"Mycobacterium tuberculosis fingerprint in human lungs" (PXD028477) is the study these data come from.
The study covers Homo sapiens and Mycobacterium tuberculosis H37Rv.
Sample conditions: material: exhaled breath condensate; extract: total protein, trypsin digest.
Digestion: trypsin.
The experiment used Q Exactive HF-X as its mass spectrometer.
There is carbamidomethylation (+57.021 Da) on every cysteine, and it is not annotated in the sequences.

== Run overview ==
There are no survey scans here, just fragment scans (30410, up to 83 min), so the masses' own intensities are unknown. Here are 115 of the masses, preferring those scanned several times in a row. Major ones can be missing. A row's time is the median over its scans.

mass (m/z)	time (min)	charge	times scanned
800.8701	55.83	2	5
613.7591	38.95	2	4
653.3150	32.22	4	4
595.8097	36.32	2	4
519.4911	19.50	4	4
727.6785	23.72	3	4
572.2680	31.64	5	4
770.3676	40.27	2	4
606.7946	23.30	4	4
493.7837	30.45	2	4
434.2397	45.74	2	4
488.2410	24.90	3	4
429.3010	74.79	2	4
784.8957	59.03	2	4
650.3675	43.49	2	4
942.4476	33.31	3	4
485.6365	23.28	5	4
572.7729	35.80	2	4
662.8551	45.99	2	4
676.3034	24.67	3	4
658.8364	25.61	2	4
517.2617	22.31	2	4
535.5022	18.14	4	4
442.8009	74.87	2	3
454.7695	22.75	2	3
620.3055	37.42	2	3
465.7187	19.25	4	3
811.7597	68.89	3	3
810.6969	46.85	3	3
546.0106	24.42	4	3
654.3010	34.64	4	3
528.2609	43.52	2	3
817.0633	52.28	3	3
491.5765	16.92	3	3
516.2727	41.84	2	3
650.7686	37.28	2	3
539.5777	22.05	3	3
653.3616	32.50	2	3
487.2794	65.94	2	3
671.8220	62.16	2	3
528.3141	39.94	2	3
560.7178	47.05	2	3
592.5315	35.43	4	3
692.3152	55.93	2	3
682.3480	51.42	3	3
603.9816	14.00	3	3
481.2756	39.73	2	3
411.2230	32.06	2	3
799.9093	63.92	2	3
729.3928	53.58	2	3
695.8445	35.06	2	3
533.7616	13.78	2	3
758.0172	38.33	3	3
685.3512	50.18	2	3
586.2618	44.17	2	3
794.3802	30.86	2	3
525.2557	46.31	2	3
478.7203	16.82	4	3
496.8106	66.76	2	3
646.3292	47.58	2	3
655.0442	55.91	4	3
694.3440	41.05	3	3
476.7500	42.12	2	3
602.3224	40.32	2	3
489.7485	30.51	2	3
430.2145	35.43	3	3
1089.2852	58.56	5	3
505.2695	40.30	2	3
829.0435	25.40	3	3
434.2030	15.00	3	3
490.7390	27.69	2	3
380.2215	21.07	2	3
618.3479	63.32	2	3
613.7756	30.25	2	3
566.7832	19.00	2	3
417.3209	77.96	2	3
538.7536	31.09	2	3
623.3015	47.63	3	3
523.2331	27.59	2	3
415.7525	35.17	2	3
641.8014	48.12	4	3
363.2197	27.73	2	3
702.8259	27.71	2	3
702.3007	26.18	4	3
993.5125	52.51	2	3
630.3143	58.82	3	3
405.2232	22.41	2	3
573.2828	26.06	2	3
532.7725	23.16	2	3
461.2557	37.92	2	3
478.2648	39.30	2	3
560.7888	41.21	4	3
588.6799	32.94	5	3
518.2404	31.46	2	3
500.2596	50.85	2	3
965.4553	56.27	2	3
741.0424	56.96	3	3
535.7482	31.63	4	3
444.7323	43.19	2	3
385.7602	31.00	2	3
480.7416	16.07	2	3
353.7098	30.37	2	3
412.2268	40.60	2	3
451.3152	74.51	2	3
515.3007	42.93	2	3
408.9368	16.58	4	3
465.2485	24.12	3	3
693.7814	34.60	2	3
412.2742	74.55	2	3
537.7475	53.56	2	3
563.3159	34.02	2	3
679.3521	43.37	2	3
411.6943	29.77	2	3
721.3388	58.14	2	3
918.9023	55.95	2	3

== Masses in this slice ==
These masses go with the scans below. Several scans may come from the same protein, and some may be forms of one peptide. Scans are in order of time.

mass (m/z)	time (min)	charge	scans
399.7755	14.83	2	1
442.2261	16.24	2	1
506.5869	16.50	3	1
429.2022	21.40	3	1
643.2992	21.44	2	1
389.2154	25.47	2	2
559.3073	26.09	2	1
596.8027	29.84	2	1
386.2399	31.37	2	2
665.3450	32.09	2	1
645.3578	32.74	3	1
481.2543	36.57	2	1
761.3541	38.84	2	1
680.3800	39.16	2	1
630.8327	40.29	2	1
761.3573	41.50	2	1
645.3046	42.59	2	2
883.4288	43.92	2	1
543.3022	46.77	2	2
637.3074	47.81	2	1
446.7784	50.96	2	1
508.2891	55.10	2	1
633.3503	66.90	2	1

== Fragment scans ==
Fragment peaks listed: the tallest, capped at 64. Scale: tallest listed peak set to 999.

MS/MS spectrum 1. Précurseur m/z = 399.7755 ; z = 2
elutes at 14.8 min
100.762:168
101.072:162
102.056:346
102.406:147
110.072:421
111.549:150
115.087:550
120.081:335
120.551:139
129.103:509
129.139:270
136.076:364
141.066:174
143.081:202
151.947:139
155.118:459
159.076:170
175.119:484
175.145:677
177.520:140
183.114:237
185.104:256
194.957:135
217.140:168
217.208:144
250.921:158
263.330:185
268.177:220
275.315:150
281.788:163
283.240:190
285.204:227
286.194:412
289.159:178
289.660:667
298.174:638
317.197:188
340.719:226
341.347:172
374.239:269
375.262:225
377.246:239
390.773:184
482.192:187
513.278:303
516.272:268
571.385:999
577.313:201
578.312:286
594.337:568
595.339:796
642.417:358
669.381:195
Shortlist: unidentified

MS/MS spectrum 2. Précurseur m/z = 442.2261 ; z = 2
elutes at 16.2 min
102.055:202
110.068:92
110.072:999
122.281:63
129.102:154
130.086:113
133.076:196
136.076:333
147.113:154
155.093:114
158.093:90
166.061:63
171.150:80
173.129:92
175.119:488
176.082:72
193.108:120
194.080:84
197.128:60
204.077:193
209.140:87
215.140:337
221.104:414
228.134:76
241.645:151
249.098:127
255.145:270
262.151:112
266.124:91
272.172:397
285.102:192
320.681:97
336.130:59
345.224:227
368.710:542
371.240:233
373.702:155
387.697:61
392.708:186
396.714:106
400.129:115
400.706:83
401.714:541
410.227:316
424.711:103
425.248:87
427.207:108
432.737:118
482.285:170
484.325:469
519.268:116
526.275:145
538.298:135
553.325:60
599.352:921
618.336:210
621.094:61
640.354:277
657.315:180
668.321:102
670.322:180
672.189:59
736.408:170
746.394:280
Shortlist:
#1 M(ox)HDIVPR, almost certain, 99%
Protein: Probable fatty acid synthase Fas (Fatty acid synthetase) (fas, P95029)
Annotation: 110.07 is immonium H | 158.09 is y1-NH3+ | 175.12 is y1+ | 221.10 is b2-CH4SO+ | 255.15 is y2-NH3+ | 272.17 is y2+ | 285.10 is b2+ | 336.13 is b3-CH4SO+ | 368.71 is y6++ | 371.24 is y3+ | 400.13 is b3+ | 410.23 is precursor-CH4SO++ | 484.33 is y4+ | 599.35 is y5+ | 736.41 is y6+

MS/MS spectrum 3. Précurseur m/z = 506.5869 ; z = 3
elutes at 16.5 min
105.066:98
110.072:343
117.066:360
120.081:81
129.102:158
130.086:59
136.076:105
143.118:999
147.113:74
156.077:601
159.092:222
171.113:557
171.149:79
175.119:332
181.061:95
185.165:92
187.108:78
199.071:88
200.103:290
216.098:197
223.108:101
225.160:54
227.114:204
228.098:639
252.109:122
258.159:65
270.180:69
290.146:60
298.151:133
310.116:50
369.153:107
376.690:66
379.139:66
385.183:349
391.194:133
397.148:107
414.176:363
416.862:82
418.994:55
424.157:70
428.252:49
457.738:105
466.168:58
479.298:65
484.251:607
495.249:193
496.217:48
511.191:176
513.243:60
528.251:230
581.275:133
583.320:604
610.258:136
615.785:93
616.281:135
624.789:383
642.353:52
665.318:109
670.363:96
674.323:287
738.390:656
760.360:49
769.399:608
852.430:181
Shortlist:
#1 AVVSGDHNPIHTDR, almost certain, 99%
Protein: Probable fatty acid synthase Fas (Fatty acid synthetase) (fas, P95029)
Annotation: 110.07 is immonium H | 143.12 is a2+ | 171.11 is b2+ | 175.12 is y1+ | 270.18 is b3+ | 290.15 is y2+ | 310.12 is internal GDH | 391.19 is y3+ | 397.15 is internal SGDH | 416.86 is y11+++ | 424.16 is internal GDHN | 495.25 is y8++ | 528.25 is y4+ | 581.28 is y10++ | 615.79 is y11-H2O++ | 616.28 is y11-NH3++ | 624.79 is y11++ | 665.32 is y12-H2O++ | 674.32 is y12++ | 738.39 is y6+ | 852.43 is y7+

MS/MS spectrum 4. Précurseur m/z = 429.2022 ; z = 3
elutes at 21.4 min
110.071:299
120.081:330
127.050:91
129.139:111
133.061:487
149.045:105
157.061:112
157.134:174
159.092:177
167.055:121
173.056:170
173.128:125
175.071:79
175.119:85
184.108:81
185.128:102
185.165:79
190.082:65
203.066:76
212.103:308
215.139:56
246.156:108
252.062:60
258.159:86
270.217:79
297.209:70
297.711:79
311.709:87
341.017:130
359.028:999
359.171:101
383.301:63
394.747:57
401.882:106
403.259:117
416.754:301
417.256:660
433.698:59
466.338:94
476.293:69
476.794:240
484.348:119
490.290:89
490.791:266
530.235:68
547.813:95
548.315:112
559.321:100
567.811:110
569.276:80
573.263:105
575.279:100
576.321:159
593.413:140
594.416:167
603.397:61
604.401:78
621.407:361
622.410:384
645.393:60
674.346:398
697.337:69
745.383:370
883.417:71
Shortlist:
#1 SDSLWQAHDAR, highly likely, 90%
Protein: Probable fatty acid synthase Fas (Fatty acid synthetase) (fas, P95029)
Annotation: 110.07 is immonium H | 159.09 is immonium W | 175.07 is a2+ | 175.12 is y1+ | 203.07 is b2+ | 246.16 is y2+ | 433.70 is y7-NH3++ | 569.28 is y5+ | 697.34 is y6+ | 883.42 is y7+

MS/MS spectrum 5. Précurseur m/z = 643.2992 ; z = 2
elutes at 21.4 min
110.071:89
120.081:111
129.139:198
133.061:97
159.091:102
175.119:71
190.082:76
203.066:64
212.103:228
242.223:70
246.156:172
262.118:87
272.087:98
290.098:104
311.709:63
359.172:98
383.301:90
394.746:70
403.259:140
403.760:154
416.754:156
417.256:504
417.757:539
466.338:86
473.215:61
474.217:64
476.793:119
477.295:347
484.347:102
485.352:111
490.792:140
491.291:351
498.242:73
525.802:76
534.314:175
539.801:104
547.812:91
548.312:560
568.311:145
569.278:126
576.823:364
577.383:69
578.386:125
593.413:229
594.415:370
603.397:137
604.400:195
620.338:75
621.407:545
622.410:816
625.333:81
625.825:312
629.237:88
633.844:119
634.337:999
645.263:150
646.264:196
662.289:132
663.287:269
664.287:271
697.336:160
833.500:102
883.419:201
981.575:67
The same neutral mass as scan 4, at another charge and at about the same time. Recurring here: scan 4's b2+, y1+, y2+, y5+, y6+ and y7+.
Shortlist:
#1 SDSLWQAHDAR, highly likely, 90%
Protein: Probable fatty acid synthase Fas (Fatty acid synthetase) (fas, P95029)
Annotation: 110.07 is immonium H | 159.09 is immonium W | 175.12 is y1+ | 203.07 is b2+ | 246.16 is y2+ | 272.09 is b3-H2O+ | 290.10 is b3+ | 498.24 is y4+ | 569.28 is y5+ | 697.34 is y6+ | 883.42 is y7+

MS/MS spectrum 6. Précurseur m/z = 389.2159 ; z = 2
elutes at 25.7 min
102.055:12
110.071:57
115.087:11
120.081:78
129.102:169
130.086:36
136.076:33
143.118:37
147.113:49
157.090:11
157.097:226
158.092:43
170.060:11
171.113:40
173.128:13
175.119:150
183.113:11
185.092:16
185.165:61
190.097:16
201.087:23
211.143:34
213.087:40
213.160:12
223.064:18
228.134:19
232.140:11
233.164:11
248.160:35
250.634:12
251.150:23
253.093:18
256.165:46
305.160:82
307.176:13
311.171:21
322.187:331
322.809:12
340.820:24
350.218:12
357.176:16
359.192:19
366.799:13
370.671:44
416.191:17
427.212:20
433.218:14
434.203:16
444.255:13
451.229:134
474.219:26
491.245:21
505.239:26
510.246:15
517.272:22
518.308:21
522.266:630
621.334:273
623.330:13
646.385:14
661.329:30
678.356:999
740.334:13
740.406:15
Shortlist:
#1 VGVAEFR, almost certain, 99%
Protein: Probable fatty acid synthase Fas (Fatty acid synthetase) (fas, P95029)
Annotation: 102.06 is immonium E | 120.08 is immonium F | 129.10 is a2+ | 143.12 is internal VA-CO | 157.10 is b2+ | 158.09 is y1-NH3+ | 171.11 is internal VA | 175.12 is y1+ | 201.09 is internal AE | 228.13 is internal GVA | 256.17 is b3+ | 305.16 is y2-NH3+ | 311.17 is y5++ | 322.19 is y2+ | 357.18 is internal GVAE | 433.22 is y3-H2O+ | 434.20 is y3-NH3+ | 451.23 is y3+ | 505.24 is y4-NH3+ | 522.27 is y4+ | 621.33 is y5+ | 661.33 is y6-NH3+ | 678.36 is y6+

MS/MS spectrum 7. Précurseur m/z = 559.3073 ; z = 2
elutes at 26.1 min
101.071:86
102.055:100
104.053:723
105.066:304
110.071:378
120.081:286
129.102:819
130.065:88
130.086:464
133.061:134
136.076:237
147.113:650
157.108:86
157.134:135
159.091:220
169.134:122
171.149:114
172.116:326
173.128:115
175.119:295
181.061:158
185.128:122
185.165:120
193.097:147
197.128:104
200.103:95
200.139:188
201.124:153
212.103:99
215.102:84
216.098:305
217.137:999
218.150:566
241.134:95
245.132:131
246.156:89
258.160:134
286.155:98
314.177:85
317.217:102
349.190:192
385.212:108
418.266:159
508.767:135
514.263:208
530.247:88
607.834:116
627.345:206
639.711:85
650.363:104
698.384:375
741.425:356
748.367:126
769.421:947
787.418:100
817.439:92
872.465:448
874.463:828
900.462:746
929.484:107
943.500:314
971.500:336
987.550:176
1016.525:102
Shortlist:
#1 RDEIIAAMAK, almost certain, 99%
Protein: Probable fatty acid synthase Fas (Fatty acid synthetase) (fas, P95029)
Annotation: 102.06 is immonium E | 104.05 is immonium M | 129.10 is y1-H2O+ | 130.09 is y1-NH3+ | 147.11 is y1+ | 200.14 is y2-H2O+ | 201.12 is y2-NH3+ | 218.15 is y2+ | 314.18 is b5++ | 349.19 is y3+ | 385.21 is b7++ | 514.26 is b4+ | 627.35 is b5+ | 698.38 is b6+ | 741.43 is a7+ | 769.42 is b7+ | 872.47 is a8+ | 900.46 is b8+ | 943.50 is y9-H2O+ | 971.50 is b9+

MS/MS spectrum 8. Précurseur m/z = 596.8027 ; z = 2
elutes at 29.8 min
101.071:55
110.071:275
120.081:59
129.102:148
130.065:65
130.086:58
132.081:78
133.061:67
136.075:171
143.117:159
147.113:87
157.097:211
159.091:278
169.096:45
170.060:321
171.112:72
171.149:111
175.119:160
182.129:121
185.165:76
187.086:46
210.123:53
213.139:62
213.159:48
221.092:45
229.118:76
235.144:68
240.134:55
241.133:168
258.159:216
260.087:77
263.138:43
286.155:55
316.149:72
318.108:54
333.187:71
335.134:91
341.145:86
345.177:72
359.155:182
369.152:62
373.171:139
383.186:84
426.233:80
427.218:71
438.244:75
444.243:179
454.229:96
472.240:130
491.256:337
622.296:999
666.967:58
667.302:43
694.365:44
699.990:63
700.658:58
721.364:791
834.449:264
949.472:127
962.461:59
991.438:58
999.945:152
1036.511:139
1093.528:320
Shortlist:
#1 VGSDLVMSASAR, almost certain, 99%
Protein: Probable fatty acid synthase Fas (Fatty acid synthetase) (fas, P95029)
Annotation: 129.10 is a2+ | 157.10 is b2+ | 175.12 is y1+ | 185.17 is internal LV-CO | 213.16 is internal LV | 229.12 is internal DL | 260.09 is internal GSD | 316.15 is internal SDL | 333.19 is y3+ | 341.15 is b4-H2O+ | 359.16 is b4+ | 373.17 is internal GSDL | 444.24 is a5+ | 454.23 is b5-H2O+ | 472.24 is b5+ | 491.26 is y5+ | 622.30 is y6+ | 721.36 is y7+ | 834.45 is y8+ | 949.47 is y9+ | 1036.51 is y10+ | 1093.53 is y11+

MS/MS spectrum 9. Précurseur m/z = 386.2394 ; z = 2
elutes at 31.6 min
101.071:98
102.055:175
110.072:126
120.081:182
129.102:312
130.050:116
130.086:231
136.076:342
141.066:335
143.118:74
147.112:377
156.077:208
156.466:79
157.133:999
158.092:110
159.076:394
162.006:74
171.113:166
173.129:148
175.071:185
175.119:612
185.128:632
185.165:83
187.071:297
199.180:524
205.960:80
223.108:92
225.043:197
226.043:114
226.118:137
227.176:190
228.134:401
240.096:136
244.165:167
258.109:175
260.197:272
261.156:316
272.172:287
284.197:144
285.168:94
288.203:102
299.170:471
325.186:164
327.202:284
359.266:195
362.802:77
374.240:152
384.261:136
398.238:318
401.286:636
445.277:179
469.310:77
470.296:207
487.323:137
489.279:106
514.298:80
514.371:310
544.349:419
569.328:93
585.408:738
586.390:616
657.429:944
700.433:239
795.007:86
Shortlist:
#1 ADAILIR, about even, 45%
#2 ADAILLR, less likely, 25%
#3 ADALIIR, less likely, 25%
The sequence fits with Ile and with Leu.
Protein: Probable fatty acid synthase Fas (Fatty acid synthetase) (fas, P95029) (or a close relative)
Annotation, taking the likeliest candidate: 158.09 is y1-NH3+ | 159.08 is a2+ | 175.12 is y1+ | 187.07 is b2+ | 240.10 is b3-H2O+ | 258.11 is b3+ | 288.20 is y2+ | 384.26 is y3-NH3+ | 401.29 is y3+ | 514.37 is y4+ | 585.41 is y5+ | 700.43 is y6+

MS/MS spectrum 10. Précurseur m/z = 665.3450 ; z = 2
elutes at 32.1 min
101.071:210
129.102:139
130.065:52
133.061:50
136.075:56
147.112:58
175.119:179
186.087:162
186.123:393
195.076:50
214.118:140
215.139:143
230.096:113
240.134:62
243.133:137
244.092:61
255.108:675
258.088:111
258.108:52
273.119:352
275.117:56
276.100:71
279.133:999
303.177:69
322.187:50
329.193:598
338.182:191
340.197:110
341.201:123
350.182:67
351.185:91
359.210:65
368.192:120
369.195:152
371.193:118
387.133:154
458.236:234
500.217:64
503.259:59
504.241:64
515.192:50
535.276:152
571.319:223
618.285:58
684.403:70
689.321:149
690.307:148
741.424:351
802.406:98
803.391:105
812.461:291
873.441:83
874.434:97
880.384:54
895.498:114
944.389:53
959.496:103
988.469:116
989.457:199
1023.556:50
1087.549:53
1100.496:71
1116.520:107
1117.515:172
Shortlist:
#1 IEQM(ox)AGLLEPGR, almost certain, 99%
Protein: Probable fatty acid synthase Fas (Fatty acid synthetase) (fas, P95029)
Annotation: 101.07 is immonium Q | 175.12 is y1+ | 215.14 is a2+ | 243.13 is b2+ | 276.10 is internal M(ox)AG | 329.19 is y3+ | 371.19 is b3+ | 458.24 is y4+ | 500.22 is b4-H2O+ | 535.28 is y10-H2O++ | 571.32 is y5+ | 684.40 is y6+ | 741.42 is y7+ | 812.46 is y8+ | 895.50 is y9-CH4SO+ | 959.50 is y9+ | 1023.56 is y10-CH4SO+ | 1087.55 is y10+

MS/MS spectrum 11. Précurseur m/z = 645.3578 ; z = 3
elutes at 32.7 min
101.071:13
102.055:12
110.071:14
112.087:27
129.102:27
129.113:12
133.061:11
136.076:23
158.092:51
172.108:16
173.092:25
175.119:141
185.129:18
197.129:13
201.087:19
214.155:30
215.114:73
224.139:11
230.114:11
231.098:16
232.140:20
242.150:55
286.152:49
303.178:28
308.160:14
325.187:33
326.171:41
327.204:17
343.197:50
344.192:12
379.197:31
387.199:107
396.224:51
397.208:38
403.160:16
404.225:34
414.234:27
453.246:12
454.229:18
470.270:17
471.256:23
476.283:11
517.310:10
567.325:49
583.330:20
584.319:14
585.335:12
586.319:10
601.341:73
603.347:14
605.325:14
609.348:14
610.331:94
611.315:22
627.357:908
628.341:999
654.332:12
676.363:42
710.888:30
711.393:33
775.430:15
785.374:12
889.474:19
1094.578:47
Shortlist:
#1 IATEVPTKPVIMHVEGGR, highly likely, 90%
Protein: Probable fatty acid synthase Fas (Fatty acid synthetase) (fas, P95029)
Annotation: 102.06 is immonium E | 110.07 is immonium H | 112.09 is immonium R-NH3 | 129.11 is immonium R | 158.09 is y1-NH3+ | 175.12 is y1+ | 185.13 is b2+ | 215.11 is y2-NH3+ | 232.14 is y2+ | 397.21 is b4-H2O+ | 654.33 is y6+ | 710.89 is y13++ | 711.39 is y13++ isotope | 785.37 is y7+ | 1094.58 is y10+
Likely interfering peptide: EAAENVAESLTR, 2+, precursor 645.32. Ions: 201.09 is b2+ | 476.28 is y4+ | 605.33 is y5+ | 676.36 is y6+ | 775.43 is y7+ | 889.47 is y8+

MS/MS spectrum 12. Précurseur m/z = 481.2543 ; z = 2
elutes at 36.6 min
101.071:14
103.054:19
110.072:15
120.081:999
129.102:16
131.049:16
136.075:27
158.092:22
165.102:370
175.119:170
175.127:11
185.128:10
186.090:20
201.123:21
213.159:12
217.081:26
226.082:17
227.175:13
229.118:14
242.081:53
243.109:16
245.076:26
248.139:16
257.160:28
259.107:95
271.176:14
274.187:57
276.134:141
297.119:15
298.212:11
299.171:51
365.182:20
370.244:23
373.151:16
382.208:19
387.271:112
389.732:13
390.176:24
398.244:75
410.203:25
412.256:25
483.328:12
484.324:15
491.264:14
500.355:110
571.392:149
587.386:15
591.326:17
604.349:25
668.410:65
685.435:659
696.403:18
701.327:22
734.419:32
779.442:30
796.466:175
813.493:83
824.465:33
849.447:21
Shortlist:
#1 DEIIAAMAK, about even, 45%
#2 another sequence or form, about even, 55%
Protein: Probable fatty acid synthase Fas (Fatty acid synthetase) (fas, P95029), if the peptide is right
Annotation: 129.10 is y1-H2O+ | 201.12 is y2-NH3+ | 217.08 is a2+ | 245.08 is b2+ | 491.26 is y5+ | 604.35 is y6+
Likely interfering peptide: FQNALLVR, 2+, precursor 480.78. Ions: 175.12 is y1+ | 274.19 is y2+ | 276.13 is b2+ | 387.27 is y3+ | 390.18 is b3+ | 500.36 is y4+ | 571.39 is y5+ | 685.44 is y6+ | 813.49 is y7+

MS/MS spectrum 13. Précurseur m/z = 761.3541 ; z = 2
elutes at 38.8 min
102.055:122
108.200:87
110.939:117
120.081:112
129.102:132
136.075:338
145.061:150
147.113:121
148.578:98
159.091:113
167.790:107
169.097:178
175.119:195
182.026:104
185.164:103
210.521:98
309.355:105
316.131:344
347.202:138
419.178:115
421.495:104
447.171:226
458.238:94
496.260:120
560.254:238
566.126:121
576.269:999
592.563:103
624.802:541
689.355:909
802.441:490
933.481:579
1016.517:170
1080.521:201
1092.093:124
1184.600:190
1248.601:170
Shortlist:
#1 SGEPAM(ox)MLIGGDATR, almost certain, 98%
Protein: Putative acetolactate synthase large subunit IlvX (ilvX, O53554)
Annotation: 102.06 is immonium E | 145.06 is b2+ | 169.10 is internal PA | 175.12 is y1+ | 316.13 is internal PAM(ox) | 347.20 is y3+ | 447.17 is internal PAM(ox)M | 458.24 is y9-H2O++ | 560.25 is internal PAM(ox)ML | 576.27 is y6+ | 624.80 is y12++ | 689.36 is y7+ | 802.44 is y8+ | 933.48 is y9+ | 1016.52 is y10-CH4SO+ | 1080.52 is y10+ | 1184.60 is y12-CH4SO+ | 1248.60 is y12+

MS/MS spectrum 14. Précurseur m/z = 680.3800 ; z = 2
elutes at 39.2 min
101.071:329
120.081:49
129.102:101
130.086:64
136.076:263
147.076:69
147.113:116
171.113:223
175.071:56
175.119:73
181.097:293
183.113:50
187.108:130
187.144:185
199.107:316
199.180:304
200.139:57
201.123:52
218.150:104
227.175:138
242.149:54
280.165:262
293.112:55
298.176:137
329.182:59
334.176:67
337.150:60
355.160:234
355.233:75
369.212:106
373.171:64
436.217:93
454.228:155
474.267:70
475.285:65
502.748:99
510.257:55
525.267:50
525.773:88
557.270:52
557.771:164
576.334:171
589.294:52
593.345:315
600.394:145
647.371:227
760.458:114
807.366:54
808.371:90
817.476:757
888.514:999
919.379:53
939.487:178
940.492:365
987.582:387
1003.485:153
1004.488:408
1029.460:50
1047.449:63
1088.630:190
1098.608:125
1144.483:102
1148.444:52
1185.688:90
Shortlist:
#1 SSPTVAGLATNTLK, almost certain, 99%
Protein: Probable fatty acid synthase Fas (Fatty acid synthetase) (fas, P95029)
Annotation: 129.10 is y1-H2O+ | 130.09 is y1-NH3+ | 147.08 is a2+ | 147.11 is y1+ | 171.11 is internal VA | 175.07 is b2+ | 181.10 is internal PT-H2O | 183.11 is internal TV-H2O | 199.11 is internal PT | 201.12 is internal TV | 242.15 is internal AGL | 280.17 is internal PTV-H2O | 298.18 is internal PTV | 329.18 is internal NTL | 355.16 is b4-H2O+ | 369.21 is internal PTVA | 373.17 is b4+ | 454.23 is b5-H2O+ | 475.29 is y4+ | 525.27 is b6-H2O+ | 576.33 is y5+ | 593.35 is y12++ | 647.37 is y6+ | 760.46 is y7+ | 817.48 is y8+ | 888.51 is y9+ | 987.58 is y10+ | 1088.63 is y11+ | 1185.69 is y12+
Likely interfering peptide: LIQPVAM(ox)DEGLR, 2+, precursor 679.36. Ions: 175.12 is y1+ | 227.18 is b2+ | 355.23 is b3+ | 474.27 is y4+ | 589.29 is y5+ | 807.37 is y7+ | 1003.49 is y9+

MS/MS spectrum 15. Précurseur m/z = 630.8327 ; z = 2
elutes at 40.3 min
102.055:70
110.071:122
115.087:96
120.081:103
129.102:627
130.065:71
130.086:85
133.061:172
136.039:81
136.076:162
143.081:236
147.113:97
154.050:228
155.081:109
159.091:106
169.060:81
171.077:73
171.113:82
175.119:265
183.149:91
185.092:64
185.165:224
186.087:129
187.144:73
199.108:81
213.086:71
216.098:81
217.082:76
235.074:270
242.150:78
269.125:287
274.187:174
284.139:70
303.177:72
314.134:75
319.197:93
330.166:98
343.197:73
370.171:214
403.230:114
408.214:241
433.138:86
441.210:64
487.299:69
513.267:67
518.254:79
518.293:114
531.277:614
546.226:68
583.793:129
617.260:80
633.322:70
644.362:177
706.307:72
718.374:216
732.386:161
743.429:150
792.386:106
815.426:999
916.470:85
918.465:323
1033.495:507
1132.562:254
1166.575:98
Shortlist:
#1 KVDWVDEITR, almost certain, 99%
Protein: Probable fatty acid synthase Fas (Fatty acid synthetase) (fas, P95029)
Annotation: 102.06 is immonium E | 159.09 is immonium W | 175.12 is y1+ | 343.20 is b3+ | 518.29 is y4+ | 633.32 is y5+ | 732.39 is y6+ | 918.47 is y7+ | 1033.50 is y8+ | 1132.56 is y9+

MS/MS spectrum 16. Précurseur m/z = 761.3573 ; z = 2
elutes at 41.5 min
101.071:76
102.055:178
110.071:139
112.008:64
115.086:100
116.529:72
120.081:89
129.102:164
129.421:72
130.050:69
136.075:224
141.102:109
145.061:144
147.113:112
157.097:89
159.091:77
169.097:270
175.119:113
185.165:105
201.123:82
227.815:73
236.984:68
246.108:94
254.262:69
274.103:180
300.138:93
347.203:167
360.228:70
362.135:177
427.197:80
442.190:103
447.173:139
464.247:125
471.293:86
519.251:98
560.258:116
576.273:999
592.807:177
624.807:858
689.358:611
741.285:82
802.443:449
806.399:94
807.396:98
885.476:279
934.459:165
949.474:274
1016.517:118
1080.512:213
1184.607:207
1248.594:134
Same precursor as scan 13, but 3 min later. A modification may sit on another residue here, which would move the fragments between the two sites. Recurring here: scan 13's y1+, y3+, y6+, y7+, y8+, y10+, y12+ and y12++.
Shortlist:
#1 SGEPAMM(ox)LIGGDATR, almost certain, 98%
Protein: Putative acetolactate synthase large subunit IlvX (ilvX, O53554)
Annotation: 102.06 is immonium E | 141.10 is internal PA-CO | 145.06 is b2+ | 169.10 is internal PA | 175.12 is y1+ | 246.11 is a3+ | 274.10 is b3+ | 300.14 is internal PAM | 347.20 is y3+ | 442.19 is b5+ | 447.17 is internal PAMM(ox) | 519.25 is y5+ | 560.26 is internal PAMM(ox)L | 576.27 is y6+ | 592.81 is y12-CH4SO++ | 624.81 is y12++ | 689.36 is y7+ | 802.44 is y8+ | 885.48 is y9-CH4SO+ | 949.47 is y9+ | 1016.52 is y10-CH4SO+ | 1080.51 is y10+ | 1184.61 is y12-CH4SO+ | 1248.59 is y12+

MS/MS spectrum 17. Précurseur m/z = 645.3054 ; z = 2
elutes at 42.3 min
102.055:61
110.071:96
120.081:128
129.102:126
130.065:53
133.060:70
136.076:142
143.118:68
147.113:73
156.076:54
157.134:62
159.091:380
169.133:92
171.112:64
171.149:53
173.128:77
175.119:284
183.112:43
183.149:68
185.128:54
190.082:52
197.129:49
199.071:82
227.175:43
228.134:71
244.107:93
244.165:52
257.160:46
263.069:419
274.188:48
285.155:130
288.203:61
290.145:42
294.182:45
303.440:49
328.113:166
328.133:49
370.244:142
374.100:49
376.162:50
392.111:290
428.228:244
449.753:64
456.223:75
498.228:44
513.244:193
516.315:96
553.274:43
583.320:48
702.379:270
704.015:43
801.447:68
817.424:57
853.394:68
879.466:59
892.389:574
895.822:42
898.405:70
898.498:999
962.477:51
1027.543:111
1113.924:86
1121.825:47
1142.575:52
Shortlist:
#1 M(ox)DEPVGELLDR, almost certain, 99%
Protein: Probable fatty acid synthase Fas (Fatty acid synthetase) (fas, P95029)
Annotation: 102.06 is immonium E | 175.12 is y1+ | 199.07 is b2-CH4SO+ | 263.07 is b2+ | 290.15 is y2+ | 328.11 is b3-CH4SO+ | 374.10 is b3-H2O+ | 392.11 is b3+ | 449.75 is y8++ | 516.32 is y4+ | 702.38 is y6+ | 801.45 is y7+ | 898.50 is y8+ | 1027.54 is y9+ | 1142.58 is y10+

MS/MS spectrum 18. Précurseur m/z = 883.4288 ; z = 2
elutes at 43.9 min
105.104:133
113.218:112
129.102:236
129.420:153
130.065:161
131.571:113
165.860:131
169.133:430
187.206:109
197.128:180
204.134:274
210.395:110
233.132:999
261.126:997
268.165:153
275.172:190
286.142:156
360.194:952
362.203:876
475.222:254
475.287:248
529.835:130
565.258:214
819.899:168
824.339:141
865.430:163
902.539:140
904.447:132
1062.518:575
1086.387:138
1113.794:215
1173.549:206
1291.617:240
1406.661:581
Shortlist:
#1 M(ox)LVDTQGTDQWISAGK, almost certain, 99%
Protein: Probable fatty acid synthase Fas (Fatty acid synthetase) (fas, P95029)
Annotation: 129.10 is y1-H2O+ | 197.13 is b2-CH4SO+ | 204.13 is y2+ | 233.13 is a2+ | 261.13 is b2+ | 275.17 is y3+ | 360.19 is b3+ | 362.20 is y4+ | 475.22 is b4+ | 475.29 is y5+ | 904.45 is y8+ | 1062.52 is y10+ | 1173.55 is y11-NH3+ | 1291.62 is y12+ | 1406.66 is y13+

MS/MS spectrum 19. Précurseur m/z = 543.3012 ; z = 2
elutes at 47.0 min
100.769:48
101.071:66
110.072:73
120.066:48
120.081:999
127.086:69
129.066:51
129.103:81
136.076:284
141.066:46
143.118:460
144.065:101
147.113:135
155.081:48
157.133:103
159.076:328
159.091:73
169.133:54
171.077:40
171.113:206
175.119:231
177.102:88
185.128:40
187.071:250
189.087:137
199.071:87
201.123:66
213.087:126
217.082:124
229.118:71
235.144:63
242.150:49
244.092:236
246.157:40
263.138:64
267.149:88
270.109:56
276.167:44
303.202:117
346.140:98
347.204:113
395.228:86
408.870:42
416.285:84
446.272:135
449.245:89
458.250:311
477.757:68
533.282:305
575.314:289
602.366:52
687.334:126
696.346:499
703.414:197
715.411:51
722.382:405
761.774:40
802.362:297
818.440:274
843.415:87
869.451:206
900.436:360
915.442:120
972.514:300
Shortlist:
#1 IGPDTWIGVK, almost certain, 99%
Protein: Probable acetyltransferase Rv3034c (Rv3034c, O53281)
Annotation: 129.10 is y1-H2O+ | 143.12 is a2+ | 147.11 is y1+ | 159.09 is immonium W | 171.11 is b2+ | 270.11 is internal GPD | 303.20 is y3+ | 416.29 is y4+ | 449.25 is y8-H2O++ | 458.25 is y8++ | 477.76 is y9-H2O++ | 602.37 is y5+ | 703.41 is y6+ | 818.44 is y7+ | 972.51 is y9+
Likely interfering peptide: DAGFYWATR, 2+, precursor 543.75. Ions: 175.12 is y1+ | 187.07 is b2+ | 244.09 is b3+ | 276.17 is y2+ | 347.20 is y3+ | 533.28 is y4+ | 696.35 is y5+ | 843.42 is y6+ | 900.44 is y7+

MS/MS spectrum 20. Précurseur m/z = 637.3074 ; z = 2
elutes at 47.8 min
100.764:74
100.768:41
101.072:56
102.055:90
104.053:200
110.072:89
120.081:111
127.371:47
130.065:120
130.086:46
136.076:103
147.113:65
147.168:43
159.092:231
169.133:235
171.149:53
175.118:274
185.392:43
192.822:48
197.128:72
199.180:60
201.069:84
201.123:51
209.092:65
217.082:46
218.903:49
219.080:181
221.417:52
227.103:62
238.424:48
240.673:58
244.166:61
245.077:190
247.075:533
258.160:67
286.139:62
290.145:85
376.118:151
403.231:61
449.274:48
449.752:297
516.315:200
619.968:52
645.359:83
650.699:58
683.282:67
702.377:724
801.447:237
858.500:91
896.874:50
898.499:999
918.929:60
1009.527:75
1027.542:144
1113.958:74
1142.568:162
Against scan 17, this peptide measures about 16.00 Da lighter. Recurring here: that scan's y2+, y4+, y6+, y7+, y8+, y8++, y9+ and y10+. Shifted by that mass: that scan's b2+ to 247.08, b3+ to 376.12.
Shortlist:
#1 MDEPVGELLDR, almost certain, 99%
Protein: Probable fatty acid synthase Fas (Fatty acid synthetase) (fas, P95029)
Annotation: 102.06 is immonium E | 104.05 is immonium M | 169.13 is internal PV-CO | 175.12 is y1+ | 197.13 is internal PV | 209.09 is internal EP-H2O | 217.08 is internal DE-CO | 219.08 is a2+ | 227.10 is internal EP | 245.08 is internal DE | 247.08 is b2+ | 286.14 is internal VGE | 290.15 is y2+ | 376.12 is b3+ | 403.23 is y3+ | 449.75 is y8++ | 516.32 is y4+ | 645.36 is y5+ | 702.38 is y6+ | 801.45 is y7+ | 898.50 is y8+ | 1009.53 is y9-H2O+ | 1027.54 is y9+ | 1142.57 is y10+

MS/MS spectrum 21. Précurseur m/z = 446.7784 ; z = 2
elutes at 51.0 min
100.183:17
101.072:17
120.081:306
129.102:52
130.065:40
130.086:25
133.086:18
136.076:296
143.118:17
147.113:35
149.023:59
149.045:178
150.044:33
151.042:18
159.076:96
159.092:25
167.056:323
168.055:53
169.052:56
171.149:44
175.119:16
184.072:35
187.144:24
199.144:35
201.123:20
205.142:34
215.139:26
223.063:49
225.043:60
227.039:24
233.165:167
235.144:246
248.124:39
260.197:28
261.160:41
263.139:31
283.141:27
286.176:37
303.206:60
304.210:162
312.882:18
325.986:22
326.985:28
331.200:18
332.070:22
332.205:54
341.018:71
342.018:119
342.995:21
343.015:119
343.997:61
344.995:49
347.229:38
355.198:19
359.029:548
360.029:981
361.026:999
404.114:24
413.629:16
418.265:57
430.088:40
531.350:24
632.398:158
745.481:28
Shortlist:
#1 FLTLASLK, highly likely, 90%
Protein: Probable acetyltransferase Rv3034c (Rv3034c, O53281)
Annotation: 120.08 is immonium F | 129.10 is y1-H2O+ | 130.09 is y1-NH3+ | 147.11 is y1+ | 201.12 is y4-NH3++ | 233.17 is a2+ | 260.20 is y2+ | 261.16 is b2+ | 347.23 is y3+ | 418.27 is y4+ | 531.35 is y5+ | 632.40 is y6+ | 745.48 is y7+

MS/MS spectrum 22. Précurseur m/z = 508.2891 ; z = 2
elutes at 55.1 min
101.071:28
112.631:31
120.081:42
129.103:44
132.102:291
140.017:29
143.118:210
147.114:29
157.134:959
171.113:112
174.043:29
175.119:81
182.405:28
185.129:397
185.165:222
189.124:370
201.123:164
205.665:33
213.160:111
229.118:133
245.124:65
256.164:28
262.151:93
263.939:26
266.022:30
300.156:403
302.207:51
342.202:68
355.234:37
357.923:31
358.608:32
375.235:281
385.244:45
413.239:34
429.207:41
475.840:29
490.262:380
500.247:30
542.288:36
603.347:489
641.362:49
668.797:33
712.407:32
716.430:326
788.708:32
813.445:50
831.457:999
Shortlist:
#1 ALDLLDISR, highly likely, 90%
Protein: Putative acetolactate synthase large subunit IlvX (ilvX, O53554)
Annotation: 157.13 is a2+ | 175.12 is y1+ | 185.13 is b2+ | 201.12 is internal IS | 229.12 is internal LD | 245.12 is y2-NH3+ | 262.15 is y2+ | 300.16 is b3+ | 342.20 is internal LDL | 375.24 is y3+ | 385.24 is a4+ | 413.24 is b4+ | 490.26 is y4+ | 603.35 is y5+ | 716.43 is y6+ | 813.45 is y7-H2O+ | 831.46 is y7+

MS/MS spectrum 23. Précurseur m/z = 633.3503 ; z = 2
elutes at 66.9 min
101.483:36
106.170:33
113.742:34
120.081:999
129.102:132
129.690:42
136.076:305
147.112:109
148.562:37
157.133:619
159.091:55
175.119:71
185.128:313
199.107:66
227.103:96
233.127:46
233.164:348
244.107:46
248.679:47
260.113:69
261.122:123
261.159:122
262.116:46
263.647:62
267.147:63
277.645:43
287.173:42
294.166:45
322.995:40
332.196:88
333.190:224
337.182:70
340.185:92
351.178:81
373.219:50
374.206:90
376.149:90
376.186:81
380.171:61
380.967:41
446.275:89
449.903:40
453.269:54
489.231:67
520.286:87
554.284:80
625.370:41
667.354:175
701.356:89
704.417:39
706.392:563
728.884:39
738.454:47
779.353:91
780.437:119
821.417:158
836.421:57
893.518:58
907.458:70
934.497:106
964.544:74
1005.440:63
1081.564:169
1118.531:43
Shortlist:
#1 ALFLDPYLWK, almost certain, 99%
Protein: Probable fatty acid synthase Fas (Fatty acid synthetase) (fas, P95029)
Annotation: 120.08 is immonium F | 129.10 is y1-H2O+ | 136.08 is immonium Y | 147.11 is y1+ | 157.13 is a2+ | 159.09 is immonium W | 185.13 is b2+ | 233.13 is internal PY-CO | 233.16 is internal LF-CO | 261.12 is internal PY | 261.16 is internal LF | 332.20 is b3+ | 333.19 is y2+ | 374.21 is internal PYL | 376.15 is internal DPY | 376.19 is internal FLD | 446.28 is y3+ | 489.23 is internal LDPY | 706.39 is y5+ | 821.42 is y6+ | 934.50 is y7+ | 1081.56 is y8+

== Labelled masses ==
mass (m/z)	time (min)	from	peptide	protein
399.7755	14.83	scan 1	unlabelled	-
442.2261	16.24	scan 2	M(ox)HDIVPR	fas
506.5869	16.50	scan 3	AVVSGDHNPIHTDR	fas
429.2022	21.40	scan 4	SDSLWQAHDAR	fas
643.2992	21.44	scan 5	SDSLWQAHDAR	fas
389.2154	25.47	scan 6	VGVAEFR	fas
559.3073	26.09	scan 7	RDEIIAAMAK	fas
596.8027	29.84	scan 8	VGSDLVMSASAR	fas
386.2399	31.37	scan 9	ADAILIR (I or L uncertain)	fas (or a close relative)
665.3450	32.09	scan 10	IEQM(ox)AGLLEPGR	fas
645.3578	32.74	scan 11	IATEVPTKPVIMHVEGGR	fas
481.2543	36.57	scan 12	DEIIAAMAK (only a guess)	fas, if the peptide is right
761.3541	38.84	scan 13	SGEPAM(ox)MLIGGDATR	ilvX
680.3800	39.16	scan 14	SSPTVAGLATNTLK	fas
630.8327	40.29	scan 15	KVDWVDEITR	fas
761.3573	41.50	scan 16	SGEPAMM(ox)LIGGDATR	ilvX
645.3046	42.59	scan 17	M(ox)DEPVGELLDR	fas
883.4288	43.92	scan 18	M(ox)LVDTQGTDQWISAGK	fas
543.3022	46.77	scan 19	IGPDTWIGVK	Rv3034c
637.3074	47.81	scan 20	MDEPVGELLDR	fas
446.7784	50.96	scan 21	FLTLASLK	Rv3034c
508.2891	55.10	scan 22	ALDLLDISR	ilvX
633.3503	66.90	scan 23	ALFLDPYLWK	fas

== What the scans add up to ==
- Scans 2, 3, 4, 5, 6, 7, 8, 9, 10, 11, 14, 15, 17, 18, 20 and 23: 14 peptides of Probable fatty acid synthase Fas (Fatty acid synthetase) (fas, P95029). These scans cover residues 316-332, 462-473, 479-488, 553-570, 654-669, 713-722, 859-869, 890-900, 1224-1237, 1315-1326, 1468-1474, 1572-1578 and 1691-1704 of its 3069 residues. 1 of the peptides could also come from a close relative. Scan 12 may belong here too.
- Scans 13, 16 and 22: 2 peptides of Putative acetolactate synthase large subunit IlvX (ilvX, O53554). These scans cover residues 193-207 and 457-465 of its 515 residues.
- Scans 19 and 21: 2 peptides of Probable acetyltransferase Rv3034c (Rv3034c, O53281). These scans cover residues 81-88 and 221-230 of its 300 residues.